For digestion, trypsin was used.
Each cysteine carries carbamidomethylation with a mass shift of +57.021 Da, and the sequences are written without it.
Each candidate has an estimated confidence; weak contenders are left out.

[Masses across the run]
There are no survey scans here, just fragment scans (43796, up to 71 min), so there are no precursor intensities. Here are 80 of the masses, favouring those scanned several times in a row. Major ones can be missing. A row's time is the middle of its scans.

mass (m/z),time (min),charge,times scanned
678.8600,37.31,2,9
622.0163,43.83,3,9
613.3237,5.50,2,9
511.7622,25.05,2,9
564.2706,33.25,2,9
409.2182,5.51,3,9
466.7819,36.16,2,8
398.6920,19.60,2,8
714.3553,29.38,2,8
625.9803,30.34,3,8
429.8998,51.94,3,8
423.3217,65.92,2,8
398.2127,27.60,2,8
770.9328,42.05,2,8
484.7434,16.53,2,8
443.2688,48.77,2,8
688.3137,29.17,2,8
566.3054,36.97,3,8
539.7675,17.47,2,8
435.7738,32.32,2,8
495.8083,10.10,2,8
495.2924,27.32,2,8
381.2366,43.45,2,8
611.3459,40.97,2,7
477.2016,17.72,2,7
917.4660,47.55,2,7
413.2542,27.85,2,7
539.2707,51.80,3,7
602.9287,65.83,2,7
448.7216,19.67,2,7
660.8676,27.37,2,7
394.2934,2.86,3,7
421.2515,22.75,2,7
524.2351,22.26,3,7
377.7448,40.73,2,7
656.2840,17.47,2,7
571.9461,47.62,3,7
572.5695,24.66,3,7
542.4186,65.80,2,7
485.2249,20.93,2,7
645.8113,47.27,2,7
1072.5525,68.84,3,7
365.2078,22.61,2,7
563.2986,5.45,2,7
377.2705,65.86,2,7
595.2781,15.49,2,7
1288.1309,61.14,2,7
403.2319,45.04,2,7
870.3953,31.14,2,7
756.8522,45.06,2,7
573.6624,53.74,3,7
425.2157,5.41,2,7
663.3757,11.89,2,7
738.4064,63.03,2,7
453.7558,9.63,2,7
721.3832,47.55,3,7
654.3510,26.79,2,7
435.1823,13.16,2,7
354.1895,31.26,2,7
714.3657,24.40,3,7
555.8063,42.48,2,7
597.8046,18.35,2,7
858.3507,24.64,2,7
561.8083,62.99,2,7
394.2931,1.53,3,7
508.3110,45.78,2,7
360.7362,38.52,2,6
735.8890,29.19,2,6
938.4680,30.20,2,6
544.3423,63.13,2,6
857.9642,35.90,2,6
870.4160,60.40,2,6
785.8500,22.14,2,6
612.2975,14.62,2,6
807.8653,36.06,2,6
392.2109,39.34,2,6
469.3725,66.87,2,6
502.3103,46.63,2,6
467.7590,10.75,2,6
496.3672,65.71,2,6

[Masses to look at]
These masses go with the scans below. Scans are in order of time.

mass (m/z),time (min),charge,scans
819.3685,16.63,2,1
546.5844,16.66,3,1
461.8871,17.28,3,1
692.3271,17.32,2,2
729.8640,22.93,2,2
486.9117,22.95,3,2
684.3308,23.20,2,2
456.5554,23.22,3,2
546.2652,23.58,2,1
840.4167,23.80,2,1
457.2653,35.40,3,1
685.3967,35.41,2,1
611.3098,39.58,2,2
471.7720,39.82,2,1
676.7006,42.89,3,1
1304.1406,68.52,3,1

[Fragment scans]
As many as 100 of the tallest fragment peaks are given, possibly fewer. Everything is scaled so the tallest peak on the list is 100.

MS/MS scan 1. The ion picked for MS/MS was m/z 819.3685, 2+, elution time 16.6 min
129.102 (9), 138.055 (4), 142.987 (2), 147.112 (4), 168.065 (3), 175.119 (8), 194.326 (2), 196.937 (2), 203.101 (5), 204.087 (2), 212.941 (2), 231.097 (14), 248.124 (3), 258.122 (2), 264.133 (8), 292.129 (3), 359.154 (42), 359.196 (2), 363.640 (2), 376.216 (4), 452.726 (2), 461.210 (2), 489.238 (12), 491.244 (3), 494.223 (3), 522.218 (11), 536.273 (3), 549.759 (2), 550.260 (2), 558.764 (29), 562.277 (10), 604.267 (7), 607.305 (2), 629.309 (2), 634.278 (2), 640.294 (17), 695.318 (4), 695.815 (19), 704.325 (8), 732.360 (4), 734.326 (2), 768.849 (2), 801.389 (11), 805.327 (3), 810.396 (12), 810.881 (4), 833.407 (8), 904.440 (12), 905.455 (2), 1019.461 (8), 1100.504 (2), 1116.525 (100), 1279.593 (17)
Labelled peaks:
y1 175.119
a2 203.101
b2 231.097
internal-QY-CO 264.133
internal-QY 292.129
b3 359.154
y8 2+ 452.726
y4 489.238
a4 494.223
b4 522.218
y10-H2O 2+ 549.759
y10-NH3 2+ 550.260
y10 2+ 558.764
y5 604.267
y11 2+ 640.294
y12-H2O 2+ 695.318
y12-NH3 2+ 695.815
y12 2+ 704.325
y6 732.360
y13 2+ 768.849
b7 805.327
y7 833.407
y8 904.440
y9 1019.461
y10 1116.525
y11 1279.593
Peptide matches:
#1 TEQYPDATKDEQGR, 0.90

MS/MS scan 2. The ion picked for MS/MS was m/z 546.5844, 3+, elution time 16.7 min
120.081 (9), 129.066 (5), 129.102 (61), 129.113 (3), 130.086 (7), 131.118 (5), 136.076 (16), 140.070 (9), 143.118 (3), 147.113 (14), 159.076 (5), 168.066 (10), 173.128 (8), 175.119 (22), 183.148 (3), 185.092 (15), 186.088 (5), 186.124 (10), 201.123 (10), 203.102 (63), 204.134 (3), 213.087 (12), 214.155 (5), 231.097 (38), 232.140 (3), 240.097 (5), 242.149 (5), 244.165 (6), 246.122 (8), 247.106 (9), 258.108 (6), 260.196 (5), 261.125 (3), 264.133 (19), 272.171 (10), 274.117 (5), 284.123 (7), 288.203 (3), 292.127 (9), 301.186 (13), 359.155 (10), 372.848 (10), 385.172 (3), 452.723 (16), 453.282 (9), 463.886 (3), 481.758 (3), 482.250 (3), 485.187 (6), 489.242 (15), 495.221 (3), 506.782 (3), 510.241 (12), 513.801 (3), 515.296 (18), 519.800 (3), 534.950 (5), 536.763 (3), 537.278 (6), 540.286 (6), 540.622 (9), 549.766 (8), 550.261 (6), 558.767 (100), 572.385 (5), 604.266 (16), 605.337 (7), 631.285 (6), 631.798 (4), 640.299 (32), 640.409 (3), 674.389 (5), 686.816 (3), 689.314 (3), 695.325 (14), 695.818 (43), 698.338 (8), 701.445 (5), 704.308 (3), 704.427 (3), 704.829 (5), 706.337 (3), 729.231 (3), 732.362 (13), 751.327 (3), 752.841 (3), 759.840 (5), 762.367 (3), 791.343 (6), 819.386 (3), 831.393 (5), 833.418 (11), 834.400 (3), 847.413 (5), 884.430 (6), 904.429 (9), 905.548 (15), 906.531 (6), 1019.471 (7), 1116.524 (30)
The same neutral mass as scan 1, at another charge and at about the same time. Shared peaks include that scan's y5, y6, y7, y8 2+, y9, y10, y10 2+ and y11 2+.
Labelled peaks:
Imm-R 129.113
Imm-Y 136.076
y1 175.119
internal-QG 186.088
a2 203.102
b2-H2O 213.087
b2 231.097
y2 232.140
internal-EQ-H2O 240.097
internal-EQ 258.108
internal-YP 261.125
internal-QY-CO 264.133
internal-PDA 284.123
internal-QY 292.127
internal-ATK 301.186
b3 359.155
internal-PDAT 385.172
y8 2+ 452.723
y4 489.242
y9 2+ 510.241
y10-H2O 2+ 549.766
y10 2+ 558.767
y5 604.266
y11 2+ 640.299
y12-H2O 2+ 695.325
y12-NH3 2+ 695.818
y6 732.362
y13-H2O 2+ 759.840
y7 833.418
y9 1019.471
y10 1116.524
Peptide matches:
#1 TEQYPDATKDEQGR, 0.99

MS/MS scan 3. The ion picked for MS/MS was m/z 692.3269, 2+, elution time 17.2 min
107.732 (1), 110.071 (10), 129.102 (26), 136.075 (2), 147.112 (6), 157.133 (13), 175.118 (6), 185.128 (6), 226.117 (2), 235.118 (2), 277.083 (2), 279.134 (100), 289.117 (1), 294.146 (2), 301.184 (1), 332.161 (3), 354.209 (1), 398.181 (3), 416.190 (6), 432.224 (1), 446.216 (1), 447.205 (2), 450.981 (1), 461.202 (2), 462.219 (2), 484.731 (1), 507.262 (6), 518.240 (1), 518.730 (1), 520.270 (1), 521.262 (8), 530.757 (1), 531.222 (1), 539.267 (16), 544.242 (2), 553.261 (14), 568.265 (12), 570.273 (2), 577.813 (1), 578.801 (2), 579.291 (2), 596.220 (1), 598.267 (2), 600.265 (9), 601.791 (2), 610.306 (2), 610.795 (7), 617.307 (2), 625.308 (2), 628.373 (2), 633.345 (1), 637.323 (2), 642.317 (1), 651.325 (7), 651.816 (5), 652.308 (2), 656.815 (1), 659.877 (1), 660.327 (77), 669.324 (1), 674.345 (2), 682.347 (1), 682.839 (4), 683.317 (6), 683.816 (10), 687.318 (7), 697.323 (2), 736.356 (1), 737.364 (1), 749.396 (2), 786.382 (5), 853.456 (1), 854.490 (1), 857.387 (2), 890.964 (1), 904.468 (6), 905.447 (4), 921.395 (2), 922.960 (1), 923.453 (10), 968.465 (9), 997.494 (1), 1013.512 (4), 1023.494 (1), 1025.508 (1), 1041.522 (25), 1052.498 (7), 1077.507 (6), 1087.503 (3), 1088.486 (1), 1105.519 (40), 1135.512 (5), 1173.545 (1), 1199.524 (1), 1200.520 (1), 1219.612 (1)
Labelled peaks:
Imm-H 110.071
Imm-Y 136.075
a2 157.133
b2 185.128
internal-HP 235.118
internal-M(ox)E 277.083
y2 279.134
b3 332.161
y3-H2O 398.181
y3 416.190
b4 461.202
y7 2+ 462.219
b8 2+ 484.731
y8-NH3 2+ 518.240
y4 531.222
b9 2+ 553.261
y9-CH4SO 2+ 568.265
a5 570.273
b5 598.267
y9 2+ 600.265
b10 2+ 601.791
y10 2+ 656.815
precursor-CH4SO 2+ 660.327
y5-H2O 669.324
precursor-H2O 2+ 683.317
precursor-NH3 2+ 683.816
y5 687.318
b6 697.323
y6 786.382
b8-CH4SO 904.468
y7-H2O 905.447
y7 923.453
b8 968.465
b9-CH4SO 1041.522
y8 1052.498
b9-H2O 1087.503
b9-NH3 1088.486
b9 1105.519
y9 1199.524
y9 13C 1200.520
Peptide matches:
#1 AIM(ox)EHVRDHPY, 0.99

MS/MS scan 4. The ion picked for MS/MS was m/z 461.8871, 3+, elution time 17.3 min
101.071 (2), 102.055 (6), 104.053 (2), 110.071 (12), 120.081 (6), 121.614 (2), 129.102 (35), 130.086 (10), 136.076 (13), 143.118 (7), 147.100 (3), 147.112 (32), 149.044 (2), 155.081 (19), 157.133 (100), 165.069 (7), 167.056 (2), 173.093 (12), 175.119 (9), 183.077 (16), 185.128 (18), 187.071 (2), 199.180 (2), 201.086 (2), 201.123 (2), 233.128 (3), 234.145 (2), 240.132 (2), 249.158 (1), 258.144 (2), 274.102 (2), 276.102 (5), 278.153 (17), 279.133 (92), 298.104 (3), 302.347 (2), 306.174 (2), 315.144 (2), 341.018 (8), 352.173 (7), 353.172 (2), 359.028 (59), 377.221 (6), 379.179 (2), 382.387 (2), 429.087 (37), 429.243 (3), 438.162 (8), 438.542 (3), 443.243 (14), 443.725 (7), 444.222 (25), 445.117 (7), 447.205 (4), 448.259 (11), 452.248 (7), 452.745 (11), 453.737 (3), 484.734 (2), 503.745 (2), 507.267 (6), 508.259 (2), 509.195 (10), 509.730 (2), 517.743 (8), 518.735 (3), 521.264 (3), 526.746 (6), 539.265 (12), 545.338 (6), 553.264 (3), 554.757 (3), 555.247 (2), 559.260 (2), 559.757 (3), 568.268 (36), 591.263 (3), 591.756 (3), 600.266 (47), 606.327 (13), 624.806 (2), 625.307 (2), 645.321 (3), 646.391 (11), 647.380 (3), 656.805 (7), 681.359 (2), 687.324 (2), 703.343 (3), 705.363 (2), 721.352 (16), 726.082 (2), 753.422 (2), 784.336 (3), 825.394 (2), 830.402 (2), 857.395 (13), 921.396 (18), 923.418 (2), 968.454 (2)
Same neutral mass as scan 3, at another charge and at about the same time. Shared peaks include that scan's b2, b8, b8 2+, b9 2+, y2, y5, y9 2+ and y10 2+.
Labelled peaks:
Imm-E 102.055
Imm-M 104.053
Imm-H 110.071
Imm-Y 136.076
a2 157.133
b2 185.128
y2 279.133
b8 2+ 484.734
internal-HVRD 508.259
y8-H2O 2+ 517.743
y8 2+ 526.746
b9 2+ 553.264
y9-CH4SO 2+ 568.268
y9-H2O 2+ 591.263
y9-NH3 2+ 591.756
y9 2+ 600.266
y10-CH4SO 2+ 624.806
y10-CH4SO 2+ 13C 625.307
y10 2+ 656.805
y5 687.324
b8 968.454
Peptide matches:
#1 AIM(ox)EHVRDHPY, 0.95

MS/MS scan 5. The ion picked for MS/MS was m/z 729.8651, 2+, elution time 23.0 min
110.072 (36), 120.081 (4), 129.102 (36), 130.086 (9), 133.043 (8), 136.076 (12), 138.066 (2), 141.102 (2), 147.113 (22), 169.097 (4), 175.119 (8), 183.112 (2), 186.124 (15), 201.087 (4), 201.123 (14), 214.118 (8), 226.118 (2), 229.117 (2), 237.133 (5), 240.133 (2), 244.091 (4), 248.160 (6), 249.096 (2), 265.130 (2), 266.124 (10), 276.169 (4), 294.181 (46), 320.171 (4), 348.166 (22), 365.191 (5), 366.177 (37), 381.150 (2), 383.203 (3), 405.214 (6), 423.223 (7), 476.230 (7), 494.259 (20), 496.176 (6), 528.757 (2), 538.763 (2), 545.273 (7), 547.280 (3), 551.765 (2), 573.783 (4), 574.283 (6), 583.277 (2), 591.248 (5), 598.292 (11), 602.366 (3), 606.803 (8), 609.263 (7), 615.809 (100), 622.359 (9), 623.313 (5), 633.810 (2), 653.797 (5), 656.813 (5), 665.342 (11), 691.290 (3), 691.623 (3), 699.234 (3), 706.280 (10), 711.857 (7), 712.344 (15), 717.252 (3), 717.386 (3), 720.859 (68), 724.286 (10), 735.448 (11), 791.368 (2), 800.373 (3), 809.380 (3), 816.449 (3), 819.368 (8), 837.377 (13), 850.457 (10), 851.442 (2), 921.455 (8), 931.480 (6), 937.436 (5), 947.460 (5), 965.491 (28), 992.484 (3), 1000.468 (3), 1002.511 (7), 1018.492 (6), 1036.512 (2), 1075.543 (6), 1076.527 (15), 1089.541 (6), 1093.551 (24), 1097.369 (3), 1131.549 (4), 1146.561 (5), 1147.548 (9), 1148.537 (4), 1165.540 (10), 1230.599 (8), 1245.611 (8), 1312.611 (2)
Labelled peaks:
Imm-H 110.072
Imm-F 120.081
y1-H2O 129.102
y1-NH3 130.086
y1 147.113
internal-AE 201.087
a2 201.123
b2 229.117
internal-VH 237.133
internal-QD 244.091
internal-HQ 266.124
y2-H2O 276.169
y2 294.181
b3-H2O 348.166
internal-VHQ 365.191
b3 366.177
internal-HQD 381.150
y3-H2O 405.214
y3 423.223
b4-H2O 476.230
y4 494.259
internal-HQDD 496.176
y9-NH3 2+ 538.763
y9 2+ 547.280
b10-H2O 2+ 574.283
b10 2+ 583.277
b5-H2O 591.248
y10-H2O 2+ 606.803
b5 609.263
y10 2+ 615.809
y5 622.359
b11 2+ 656.813
y11 2+ 665.342
b6-H2O 706.280
precursor-H2O 2+ 720.859
b6 724.286
y6 735.448
a7 809.380
b7-H2O 819.368
b7 837.377
y7 850.457
b8-H2O 947.460
y8 965.491
b9-H2O 1018.492
b9 1036.512
y9-H2O 1075.543
y9-NH3 1076.527
y9 1093.551
b10-H2O 1147.548
b10-NH3 1148.537
b10 1165.540
y10 1230.599
b11 1312.611
Peptide matches:
#1 EVHQDDIKAEFK, 0.99
Likely interfering peptide: NPCDETYCGPAAESEKETK (3+, m/z 729.31): y2 248.160, b6 717.252, y8 921.455, y9 992.484, y10 1089.541, b9 1097.369, y11 1146.561

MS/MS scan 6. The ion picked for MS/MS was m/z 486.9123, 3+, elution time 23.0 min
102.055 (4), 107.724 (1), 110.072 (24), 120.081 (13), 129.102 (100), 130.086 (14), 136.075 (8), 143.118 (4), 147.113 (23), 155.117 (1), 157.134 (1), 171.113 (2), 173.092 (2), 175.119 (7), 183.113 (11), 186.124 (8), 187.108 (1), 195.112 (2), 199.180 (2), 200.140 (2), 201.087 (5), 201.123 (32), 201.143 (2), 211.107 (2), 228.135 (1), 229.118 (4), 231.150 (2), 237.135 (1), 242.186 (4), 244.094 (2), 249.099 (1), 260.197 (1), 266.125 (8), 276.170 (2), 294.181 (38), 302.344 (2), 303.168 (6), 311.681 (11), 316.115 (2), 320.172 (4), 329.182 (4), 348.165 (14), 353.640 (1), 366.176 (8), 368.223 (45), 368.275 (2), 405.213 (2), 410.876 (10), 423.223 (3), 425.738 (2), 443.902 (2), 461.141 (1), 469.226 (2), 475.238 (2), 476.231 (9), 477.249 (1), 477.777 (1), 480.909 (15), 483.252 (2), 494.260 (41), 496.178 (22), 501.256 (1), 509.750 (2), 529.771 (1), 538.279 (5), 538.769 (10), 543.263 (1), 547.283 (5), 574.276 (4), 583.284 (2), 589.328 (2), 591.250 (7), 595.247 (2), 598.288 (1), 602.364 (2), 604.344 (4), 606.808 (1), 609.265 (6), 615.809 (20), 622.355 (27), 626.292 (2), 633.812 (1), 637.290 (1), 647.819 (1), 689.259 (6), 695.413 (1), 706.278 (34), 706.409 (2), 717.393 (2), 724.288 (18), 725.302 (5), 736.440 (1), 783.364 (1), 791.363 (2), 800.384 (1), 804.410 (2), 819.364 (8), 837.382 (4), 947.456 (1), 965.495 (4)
The same neutral mass as scan 5, in a different charge state and at about the same time. Recurring here: that scan's y1, y2, y3, y4, y5, y8, y9 2+ and y10 2+.
Labelled peaks:
a1 102.055
Imm-H 110.072
Imm-F 120.081
y1-H2O 129.102
y1-NH3 130.086
y1 147.113
internal-AE-CO 173.092
internal-KA 200.140
internal-AE 201.087
a2 201.123
b2-H2O 211.107
b2 229.118
internal-VH 237.135
internal-IK 242.186
internal-QD 244.094
internal-HQ 266.125
y2-H2O 276.170
y2 294.181
y5-NH3 2+ 303.168
y5 2+ 311.681
internal-KAE 329.182
b3-H2O 348.165
b6-H2O 2+ 353.640
b3 366.176
y6 2+ 368.223
y3-H2O 405.213
y10 3+ 410.876
y3 423.223
y7 2+ 425.738
b4-H2O 476.231
precursor-H2O 3+ 480.909
y8 2+ 483.252
y4 494.260
internal-HQDD 496.178
b9-H2O 2+ 509.750
y9-H2O 2+ 538.279
y9-NH3 2+ 538.769
y9 2+ 547.283
b10-H2O 2+ 574.276
b10 2+ 583.284
b5-H2O 591.250
y5-H2O 604.344
y10-H2O 2+ 606.808
b5 609.265
y10 2+ 615.809
y5 622.355
b6-H2O 706.278
b6 724.288
b7-H2O 819.364
b7 837.382
b8-H2O 947.456
y8 965.495
Peptide matches:
#1 EVHQDDIKAEFK, 0.99

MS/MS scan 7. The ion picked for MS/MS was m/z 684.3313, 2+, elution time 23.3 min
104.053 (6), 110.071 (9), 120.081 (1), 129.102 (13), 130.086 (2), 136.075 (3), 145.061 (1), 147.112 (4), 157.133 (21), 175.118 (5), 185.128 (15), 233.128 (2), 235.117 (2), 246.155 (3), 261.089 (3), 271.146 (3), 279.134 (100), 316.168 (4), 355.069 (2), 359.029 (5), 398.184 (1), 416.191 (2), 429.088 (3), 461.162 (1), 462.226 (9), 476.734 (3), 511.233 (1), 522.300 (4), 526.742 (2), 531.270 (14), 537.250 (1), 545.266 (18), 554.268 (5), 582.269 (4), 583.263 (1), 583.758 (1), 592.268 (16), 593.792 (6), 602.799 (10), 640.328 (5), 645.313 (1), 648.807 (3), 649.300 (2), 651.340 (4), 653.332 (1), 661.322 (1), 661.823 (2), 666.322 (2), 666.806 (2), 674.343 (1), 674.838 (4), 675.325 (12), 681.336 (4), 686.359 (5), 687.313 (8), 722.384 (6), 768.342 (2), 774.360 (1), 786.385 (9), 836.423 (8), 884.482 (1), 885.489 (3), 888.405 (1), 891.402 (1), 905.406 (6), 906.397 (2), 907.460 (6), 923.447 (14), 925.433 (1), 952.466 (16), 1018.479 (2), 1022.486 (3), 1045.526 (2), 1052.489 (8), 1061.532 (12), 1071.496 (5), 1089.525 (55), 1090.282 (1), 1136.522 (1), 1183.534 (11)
Compared with scan 3, this peptide measures about 15.99 Da lighter. The peaks in common include scan 3's b2, y2, y3, y5, y6, y7, y7 2+ and y8. Moved by the same mass, divided by the ion's charge: that scan's b3 to 316.168, b5 to 582.269, b6 to 681.336, b8 to 952.466, b8 2+ to 476.734.
Labelled peaks:
Imm-M 104.053
Imm-H 110.071
Imm-Y 136.075
a2 157.133
b2 185.128
internal-HP 235.117
internal-ME 261.089
y2 279.134
b3 316.168
y3-H2O 398.184
y3 416.191
y7 2+ 462.226
b8 2+ 476.734
internal-IMEH 511.233
y8 2+ 526.742
b9 2+ 545.266
b5 582.269
y9-H2O 2+ 583.263
y9-NH3 2+ 583.758
y9 2+ 592.268
b10 2+ 593.792
y10 2+ 648.807
precursor-H2O 2+ 675.325
b6 681.336
y5 687.313
y6 786.385
y7 923.447
b8 952.466
y8 1052.489
a9 1061.532
b9 1089.525
y9 1183.534
Peptide matches:
#1 AIMEHVRDHPY, 0.99

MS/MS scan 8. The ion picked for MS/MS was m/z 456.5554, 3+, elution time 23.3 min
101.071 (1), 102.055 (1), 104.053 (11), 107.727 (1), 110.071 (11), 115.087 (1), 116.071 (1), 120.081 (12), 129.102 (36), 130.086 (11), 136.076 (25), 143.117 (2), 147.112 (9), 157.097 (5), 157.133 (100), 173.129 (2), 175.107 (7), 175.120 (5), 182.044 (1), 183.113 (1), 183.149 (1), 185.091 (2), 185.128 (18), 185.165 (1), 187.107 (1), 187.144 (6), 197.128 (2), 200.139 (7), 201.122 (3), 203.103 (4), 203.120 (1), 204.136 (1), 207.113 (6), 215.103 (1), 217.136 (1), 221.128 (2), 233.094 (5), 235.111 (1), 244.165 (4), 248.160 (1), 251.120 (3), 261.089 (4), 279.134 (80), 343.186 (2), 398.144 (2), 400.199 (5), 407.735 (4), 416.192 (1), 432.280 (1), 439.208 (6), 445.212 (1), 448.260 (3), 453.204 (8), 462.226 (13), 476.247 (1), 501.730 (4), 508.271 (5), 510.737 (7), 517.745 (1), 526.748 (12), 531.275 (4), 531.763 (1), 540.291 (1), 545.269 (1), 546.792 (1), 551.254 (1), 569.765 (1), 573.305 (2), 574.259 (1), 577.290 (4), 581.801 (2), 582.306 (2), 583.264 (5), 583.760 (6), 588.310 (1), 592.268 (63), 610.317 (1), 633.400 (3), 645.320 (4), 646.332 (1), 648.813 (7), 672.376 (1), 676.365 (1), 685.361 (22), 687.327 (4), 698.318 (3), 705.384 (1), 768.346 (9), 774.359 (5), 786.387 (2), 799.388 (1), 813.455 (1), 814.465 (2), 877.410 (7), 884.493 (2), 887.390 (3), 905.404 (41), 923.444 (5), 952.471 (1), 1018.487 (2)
Same neutral mass as scan 7, in a different charge state and at about the same time. The peaks in common include that scan's y3, y5, y6, y7, y7 2+, y8 2+, y9 2+ and y10 2+.
Labelled peaks:
Imm-E 102.055
Imm-M 104.053
Imm-H 110.071
Imm-Y 136.076
a2 157.133
b2 185.128
internal-ME-CO 233.094
internal-ME 261.089
y2 279.134
y3 416.192
b4 445.212
y7 2+ 462.226
y8-H2O 2+ 517.745
y8 2+ 526.748
b9 2+ 545.269
y9-H2O 2+ 583.264
y9-NH3 2+ 583.760
y9 2+ 592.268
y10 2+ 648.813
y5 687.327
y6 786.387
y7 923.444
b8 952.471
Peptide matches:
#1 AIMEHVRDHPY, 0.99

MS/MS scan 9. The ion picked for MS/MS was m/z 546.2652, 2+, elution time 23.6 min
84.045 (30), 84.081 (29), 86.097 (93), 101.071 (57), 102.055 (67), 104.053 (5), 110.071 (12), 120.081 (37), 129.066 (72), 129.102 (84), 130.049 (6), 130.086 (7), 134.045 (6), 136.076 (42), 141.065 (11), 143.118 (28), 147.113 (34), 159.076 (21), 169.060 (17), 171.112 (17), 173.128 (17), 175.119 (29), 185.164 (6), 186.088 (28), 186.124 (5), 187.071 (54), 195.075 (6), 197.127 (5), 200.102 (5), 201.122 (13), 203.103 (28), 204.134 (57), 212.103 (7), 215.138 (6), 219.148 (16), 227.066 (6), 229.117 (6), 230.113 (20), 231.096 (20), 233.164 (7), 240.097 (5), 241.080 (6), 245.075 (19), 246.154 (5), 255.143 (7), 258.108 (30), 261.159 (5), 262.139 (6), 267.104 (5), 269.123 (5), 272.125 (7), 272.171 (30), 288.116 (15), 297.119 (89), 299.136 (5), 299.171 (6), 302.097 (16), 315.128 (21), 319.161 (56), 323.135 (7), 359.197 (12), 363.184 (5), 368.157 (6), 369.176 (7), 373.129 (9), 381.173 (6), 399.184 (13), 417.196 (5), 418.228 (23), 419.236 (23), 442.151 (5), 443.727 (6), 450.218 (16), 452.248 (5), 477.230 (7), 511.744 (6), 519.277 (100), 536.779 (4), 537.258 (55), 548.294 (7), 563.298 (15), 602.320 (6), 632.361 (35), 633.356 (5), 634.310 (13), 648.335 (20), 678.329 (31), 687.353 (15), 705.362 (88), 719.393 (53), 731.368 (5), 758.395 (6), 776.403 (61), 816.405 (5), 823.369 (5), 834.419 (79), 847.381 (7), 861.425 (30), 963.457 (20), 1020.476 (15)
Labelled peaks:
Imm-E-H2O 84.045
Imm-K-NH3 84.081
Imm-L/I 86.097
a2 101.071
Imm-E 102.055
b2 129.066
y1-H2O 129.102
y1-NH3 130.086
y1 147.113
y2-H2O 186.124
y2 204.134
a3 230.113
b3-H2O 240.097
b3 258.108
internal-VDG 272.125
internal-GED 302.097
y3 319.161
internal-DSIT 417.196
y4 418.228
b5-H2O 442.151
y5 519.277
precursor-H2O 2+ 537.258
y6 632.361
y7 719.393
y8-H2O 816.405
y8 834.419
y9 963.457
y10 1020.476
Peptide matches:
#1 AGEDSITVDGK, 0.99

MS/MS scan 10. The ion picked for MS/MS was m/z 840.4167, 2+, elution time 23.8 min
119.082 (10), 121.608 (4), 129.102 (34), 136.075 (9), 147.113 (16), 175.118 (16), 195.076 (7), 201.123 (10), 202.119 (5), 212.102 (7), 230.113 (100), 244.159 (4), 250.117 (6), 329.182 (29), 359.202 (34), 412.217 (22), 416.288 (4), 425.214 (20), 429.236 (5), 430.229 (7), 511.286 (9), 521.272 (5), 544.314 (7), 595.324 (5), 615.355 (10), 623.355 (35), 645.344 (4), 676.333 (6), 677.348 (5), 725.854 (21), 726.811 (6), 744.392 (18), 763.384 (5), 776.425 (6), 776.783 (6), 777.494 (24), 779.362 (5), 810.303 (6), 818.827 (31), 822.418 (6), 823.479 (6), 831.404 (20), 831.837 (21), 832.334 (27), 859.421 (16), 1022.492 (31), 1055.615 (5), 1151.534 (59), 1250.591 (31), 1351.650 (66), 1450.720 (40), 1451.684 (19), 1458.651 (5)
Labelled peaks:
Imm-Y 136.075
y1 175.118
internal-VT 201.123
a2 202.119
b2-H2O 212.102
b2 230.113
b3 329.182
y3 359.202
b4-H2O 412.217
internal-VTVE 429.236
b4 430.229
b5-H2O 511.286
y5 544.314
y6 615.355
y12 2+ 676.333
y13 2+ 725.854
y7 744.392
precursor-H2O 2+ 831.404
y8 859.421
y9 1022.492
y10 1151.534
y11 1250.591
y12 1351.650
y13 1450.720
Peptide matches:
#1 TQVTVEYDEAGKPSR, 0.99

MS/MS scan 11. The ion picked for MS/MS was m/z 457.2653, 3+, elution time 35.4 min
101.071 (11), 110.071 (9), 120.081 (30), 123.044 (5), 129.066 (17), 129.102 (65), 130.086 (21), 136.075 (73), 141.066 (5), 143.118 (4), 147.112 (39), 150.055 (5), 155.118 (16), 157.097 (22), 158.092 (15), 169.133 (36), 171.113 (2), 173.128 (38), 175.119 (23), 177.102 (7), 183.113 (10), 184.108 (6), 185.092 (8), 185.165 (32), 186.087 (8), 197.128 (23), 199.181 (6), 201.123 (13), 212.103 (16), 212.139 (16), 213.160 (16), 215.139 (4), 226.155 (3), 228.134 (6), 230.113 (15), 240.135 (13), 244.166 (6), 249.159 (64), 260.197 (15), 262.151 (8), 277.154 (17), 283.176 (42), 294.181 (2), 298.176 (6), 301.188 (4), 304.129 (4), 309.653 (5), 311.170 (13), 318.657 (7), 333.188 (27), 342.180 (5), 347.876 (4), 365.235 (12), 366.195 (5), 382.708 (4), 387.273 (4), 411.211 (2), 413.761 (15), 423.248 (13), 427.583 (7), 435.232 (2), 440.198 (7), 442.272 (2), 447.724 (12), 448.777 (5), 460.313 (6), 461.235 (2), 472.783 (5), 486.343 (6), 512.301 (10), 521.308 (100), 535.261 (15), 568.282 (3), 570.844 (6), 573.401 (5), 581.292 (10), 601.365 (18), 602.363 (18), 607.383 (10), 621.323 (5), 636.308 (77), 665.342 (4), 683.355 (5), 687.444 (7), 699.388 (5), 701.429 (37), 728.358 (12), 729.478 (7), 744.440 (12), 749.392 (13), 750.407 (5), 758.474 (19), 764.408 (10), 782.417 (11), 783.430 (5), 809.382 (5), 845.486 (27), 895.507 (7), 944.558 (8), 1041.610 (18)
Labelled peaks:
a2 101.071
Imm-H 110.071
Imm-F 120.081
b2 129.066
y1-H2O 129.102
y1-NH3 130.086
y1 147.112
b3-H2O 212.103
b3 230.113
y2 260.197
internal-TVP 298.176
b4-H2O 311.170
y7 2+ 423.248
internal-PVTH 435.232
y4 460.313
y8 2+ 472.783
y9-H2O 2+ 512.301
y9 2+ 521.308
y10 2+ 570.844
y5 607.383
internal-PVTHFT 683.355
y6 744.440
y7 845.486
y8 944.558
y9 1041.610
Peptide matches:
#1 AGTVPVTHFTVIK, 0.99

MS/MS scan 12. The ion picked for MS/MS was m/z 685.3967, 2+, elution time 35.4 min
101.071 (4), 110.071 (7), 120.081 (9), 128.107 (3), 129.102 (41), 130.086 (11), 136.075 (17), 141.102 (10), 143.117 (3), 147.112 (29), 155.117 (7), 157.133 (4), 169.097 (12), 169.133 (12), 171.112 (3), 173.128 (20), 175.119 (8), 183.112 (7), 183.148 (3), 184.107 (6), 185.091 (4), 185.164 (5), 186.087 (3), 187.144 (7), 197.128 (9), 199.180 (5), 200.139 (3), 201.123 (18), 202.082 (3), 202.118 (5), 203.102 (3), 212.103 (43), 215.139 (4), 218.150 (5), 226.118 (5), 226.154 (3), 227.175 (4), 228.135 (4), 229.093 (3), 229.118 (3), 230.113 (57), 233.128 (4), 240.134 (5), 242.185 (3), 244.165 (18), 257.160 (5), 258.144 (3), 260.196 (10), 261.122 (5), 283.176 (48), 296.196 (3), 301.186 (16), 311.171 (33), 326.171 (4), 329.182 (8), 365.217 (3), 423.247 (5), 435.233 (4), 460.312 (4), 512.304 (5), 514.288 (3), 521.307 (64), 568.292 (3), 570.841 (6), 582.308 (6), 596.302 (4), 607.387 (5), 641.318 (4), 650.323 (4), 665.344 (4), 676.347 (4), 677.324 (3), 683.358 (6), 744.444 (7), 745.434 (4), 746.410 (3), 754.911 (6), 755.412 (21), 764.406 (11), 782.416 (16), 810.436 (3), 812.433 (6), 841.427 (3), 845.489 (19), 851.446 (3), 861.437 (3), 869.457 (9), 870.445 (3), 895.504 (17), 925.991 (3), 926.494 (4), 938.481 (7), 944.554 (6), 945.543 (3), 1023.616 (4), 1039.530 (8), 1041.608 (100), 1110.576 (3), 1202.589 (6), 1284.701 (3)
The same neutral mass as scan 11, at another charge and at about the same time. Shared peaks include that scan's y4, y6, y7, y7 2+, y8, y9, y9 2+ and y10 2+.
Labelled peaks:
a2 101.071
Imm-H 110.071
Imm-F 120.081
y1-H2O 129.102
y1-NH3 130.086
y1 147.112
internal-VP-CO 169.133
internal-TV-CO 173.128
internal-TV-H2O 183.112
internal-VP 197.128
internal-TV 201.123
a3 202.118
b3-H2O 212.103
b3 230.113
internal-GTV-H2O 240.134
y2-H2O 242.185
internal-GTV 258.144
y2 260.196
internal-VPV 296.196
a4 301.186
b4-H2O 311.171
b4 329.182
y7 2+ 423.247
internal-PVTH 435.233
y4 460.312
y9-H2O 2+ 512.304
y9 2+ 521.307
y10 2+ 570.841
y6 744.444
y7 845.489
y8 944.554
y9 1041.608
Peptide matches:
#1 AGTVPVTHFTVIK, 0.99

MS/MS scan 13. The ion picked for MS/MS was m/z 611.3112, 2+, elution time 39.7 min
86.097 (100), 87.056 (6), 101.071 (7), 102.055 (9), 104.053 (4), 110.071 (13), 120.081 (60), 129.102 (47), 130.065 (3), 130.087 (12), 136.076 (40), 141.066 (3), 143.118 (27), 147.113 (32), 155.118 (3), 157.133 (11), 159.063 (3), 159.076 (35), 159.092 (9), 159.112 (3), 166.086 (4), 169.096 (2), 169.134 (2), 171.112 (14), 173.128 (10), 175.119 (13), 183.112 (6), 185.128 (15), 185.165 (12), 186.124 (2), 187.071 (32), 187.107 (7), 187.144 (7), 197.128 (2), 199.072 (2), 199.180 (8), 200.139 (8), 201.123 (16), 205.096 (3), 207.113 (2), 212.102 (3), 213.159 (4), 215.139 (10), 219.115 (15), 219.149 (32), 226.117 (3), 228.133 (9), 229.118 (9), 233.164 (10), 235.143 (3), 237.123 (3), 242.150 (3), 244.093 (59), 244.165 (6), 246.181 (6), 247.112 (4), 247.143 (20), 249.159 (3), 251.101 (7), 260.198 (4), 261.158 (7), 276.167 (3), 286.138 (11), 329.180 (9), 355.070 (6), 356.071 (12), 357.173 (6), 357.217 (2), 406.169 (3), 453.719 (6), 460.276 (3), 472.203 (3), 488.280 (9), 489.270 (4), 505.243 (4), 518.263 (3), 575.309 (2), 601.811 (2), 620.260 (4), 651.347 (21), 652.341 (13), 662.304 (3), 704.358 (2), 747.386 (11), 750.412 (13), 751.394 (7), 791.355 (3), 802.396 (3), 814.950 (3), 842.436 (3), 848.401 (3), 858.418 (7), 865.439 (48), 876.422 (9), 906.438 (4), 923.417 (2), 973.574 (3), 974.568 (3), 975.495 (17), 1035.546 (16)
Labelled peaks:
Imm-L/I 86.097
Imm-N 87.056
Imm-Q 101.071
y1-H2O 129.102
y1-NH3 130.087
Imm-Y 136.076
y1 147.113
a2 159.076
b2 187.071
internal-AGL 242.150
b3 244.093
y2 246.181
internal-GLD 286.138
a4 329.180
b4 357.173
y3-NH3 357.217
internal-YNQ 406.169
b5 472.203
y4 488.280
internal-VYNQ 505.243
y5 651.347
y6 750.412
y7 865.439
y9 1035.546
Peptide matches:
#1 DAGLDVYNQVK, 0.99

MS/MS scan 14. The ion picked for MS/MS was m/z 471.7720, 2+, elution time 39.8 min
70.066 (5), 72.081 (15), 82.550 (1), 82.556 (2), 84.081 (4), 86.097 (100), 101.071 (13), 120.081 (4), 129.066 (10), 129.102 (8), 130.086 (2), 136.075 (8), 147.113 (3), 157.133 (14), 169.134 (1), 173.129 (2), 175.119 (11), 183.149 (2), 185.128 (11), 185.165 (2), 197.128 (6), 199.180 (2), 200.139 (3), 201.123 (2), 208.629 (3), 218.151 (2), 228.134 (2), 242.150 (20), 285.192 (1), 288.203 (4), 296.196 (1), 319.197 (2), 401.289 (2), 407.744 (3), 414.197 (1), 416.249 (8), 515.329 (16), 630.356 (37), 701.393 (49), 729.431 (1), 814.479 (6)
Labelled peaks:
Imm-L/I 86.097
a2 101.071
b2 129.066
internal-AL-CO 157.133
y1 175.119
internal-AL 185.128
internal-NL-CO 200.139
internal-NL 228.134
b3 242.150
y2 288.203
y3 401.289
y7 2+ 407.744
internal-LADN 414.197
y4 515.329
y5 630.356
y6 701.393
y7 814.479
Peptide matches:
#1 GALADNLLR, 0.99

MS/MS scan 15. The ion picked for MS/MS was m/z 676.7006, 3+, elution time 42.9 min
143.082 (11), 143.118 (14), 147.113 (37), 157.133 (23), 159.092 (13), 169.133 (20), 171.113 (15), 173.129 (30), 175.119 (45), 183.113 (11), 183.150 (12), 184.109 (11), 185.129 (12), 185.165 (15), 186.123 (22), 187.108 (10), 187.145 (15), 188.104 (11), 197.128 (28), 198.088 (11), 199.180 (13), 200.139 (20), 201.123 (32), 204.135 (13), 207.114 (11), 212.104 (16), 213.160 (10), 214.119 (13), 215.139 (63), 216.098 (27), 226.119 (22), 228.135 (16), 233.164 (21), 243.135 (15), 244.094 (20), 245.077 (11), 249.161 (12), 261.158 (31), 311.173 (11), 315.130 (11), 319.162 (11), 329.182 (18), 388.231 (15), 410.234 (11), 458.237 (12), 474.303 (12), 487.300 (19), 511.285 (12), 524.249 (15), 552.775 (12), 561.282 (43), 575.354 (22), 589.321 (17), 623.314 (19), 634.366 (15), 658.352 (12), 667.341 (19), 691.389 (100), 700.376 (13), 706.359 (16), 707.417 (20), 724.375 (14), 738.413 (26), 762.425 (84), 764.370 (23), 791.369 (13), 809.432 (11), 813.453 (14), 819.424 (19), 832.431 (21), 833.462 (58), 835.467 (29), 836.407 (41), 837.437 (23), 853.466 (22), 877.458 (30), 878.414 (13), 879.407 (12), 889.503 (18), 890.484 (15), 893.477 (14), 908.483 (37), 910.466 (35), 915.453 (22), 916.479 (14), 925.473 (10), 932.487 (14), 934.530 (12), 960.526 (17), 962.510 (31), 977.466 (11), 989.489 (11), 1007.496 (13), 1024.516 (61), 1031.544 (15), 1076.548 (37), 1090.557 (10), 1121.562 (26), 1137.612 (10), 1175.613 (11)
Labelled peaks:
y1 175.119
a2 215.139
b2 243.135
internal-NEA 315.130
y3 388.231
b4-H2O 410.234
y4 487.300
b5-H2O 511.285
b11-H2O 2+ 589.321
y5 634.366
internal-PVQVNE 667.341
y6 691.389
b7-H2O 707.417
y7 762.425
y8 833.462
b8-H2O 835.467
b8 853.466
y17 2+ 893.477
b9-H2O 934.530
y9 962.510
y10 1076.548
y11 1175.613
Peptide matches:
#1 EIGKTPVQVNEAAGFVVNR, 0.99

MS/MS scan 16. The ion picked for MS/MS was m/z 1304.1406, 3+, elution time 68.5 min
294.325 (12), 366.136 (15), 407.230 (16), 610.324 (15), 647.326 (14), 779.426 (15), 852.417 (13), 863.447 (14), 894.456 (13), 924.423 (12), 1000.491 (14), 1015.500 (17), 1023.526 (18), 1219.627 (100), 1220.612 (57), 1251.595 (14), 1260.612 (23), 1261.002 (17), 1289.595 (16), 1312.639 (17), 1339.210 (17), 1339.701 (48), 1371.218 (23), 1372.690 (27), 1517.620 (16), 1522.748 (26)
Labelled peaks: none made
Peptide matches: not identified

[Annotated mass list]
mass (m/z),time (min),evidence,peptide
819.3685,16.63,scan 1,TEQYPDATKDEQGR
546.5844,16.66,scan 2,TEQYPDATKDEQGR
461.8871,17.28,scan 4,AIM(ox)EHVRDHPY
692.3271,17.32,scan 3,AIM(ox)EHVRDHPY
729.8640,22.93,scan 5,EVHQDDIKAEFK
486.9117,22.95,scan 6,EVHQDDIKAEFK
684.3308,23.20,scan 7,AIMEHVRDHPY
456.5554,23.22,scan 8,AIMEHVRDHPY
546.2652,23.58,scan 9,AGEDSITVDGK
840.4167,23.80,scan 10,TQVTVEYDEAGKPSR
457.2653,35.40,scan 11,AGTVPVTHFTVIK
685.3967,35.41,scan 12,AGTVPVTHFTVIK
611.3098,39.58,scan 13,DAGLDVYNQVK
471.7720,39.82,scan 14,GALADNLLR
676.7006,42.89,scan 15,EIGKTPVQVNEAAGFVVNR
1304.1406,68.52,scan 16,no label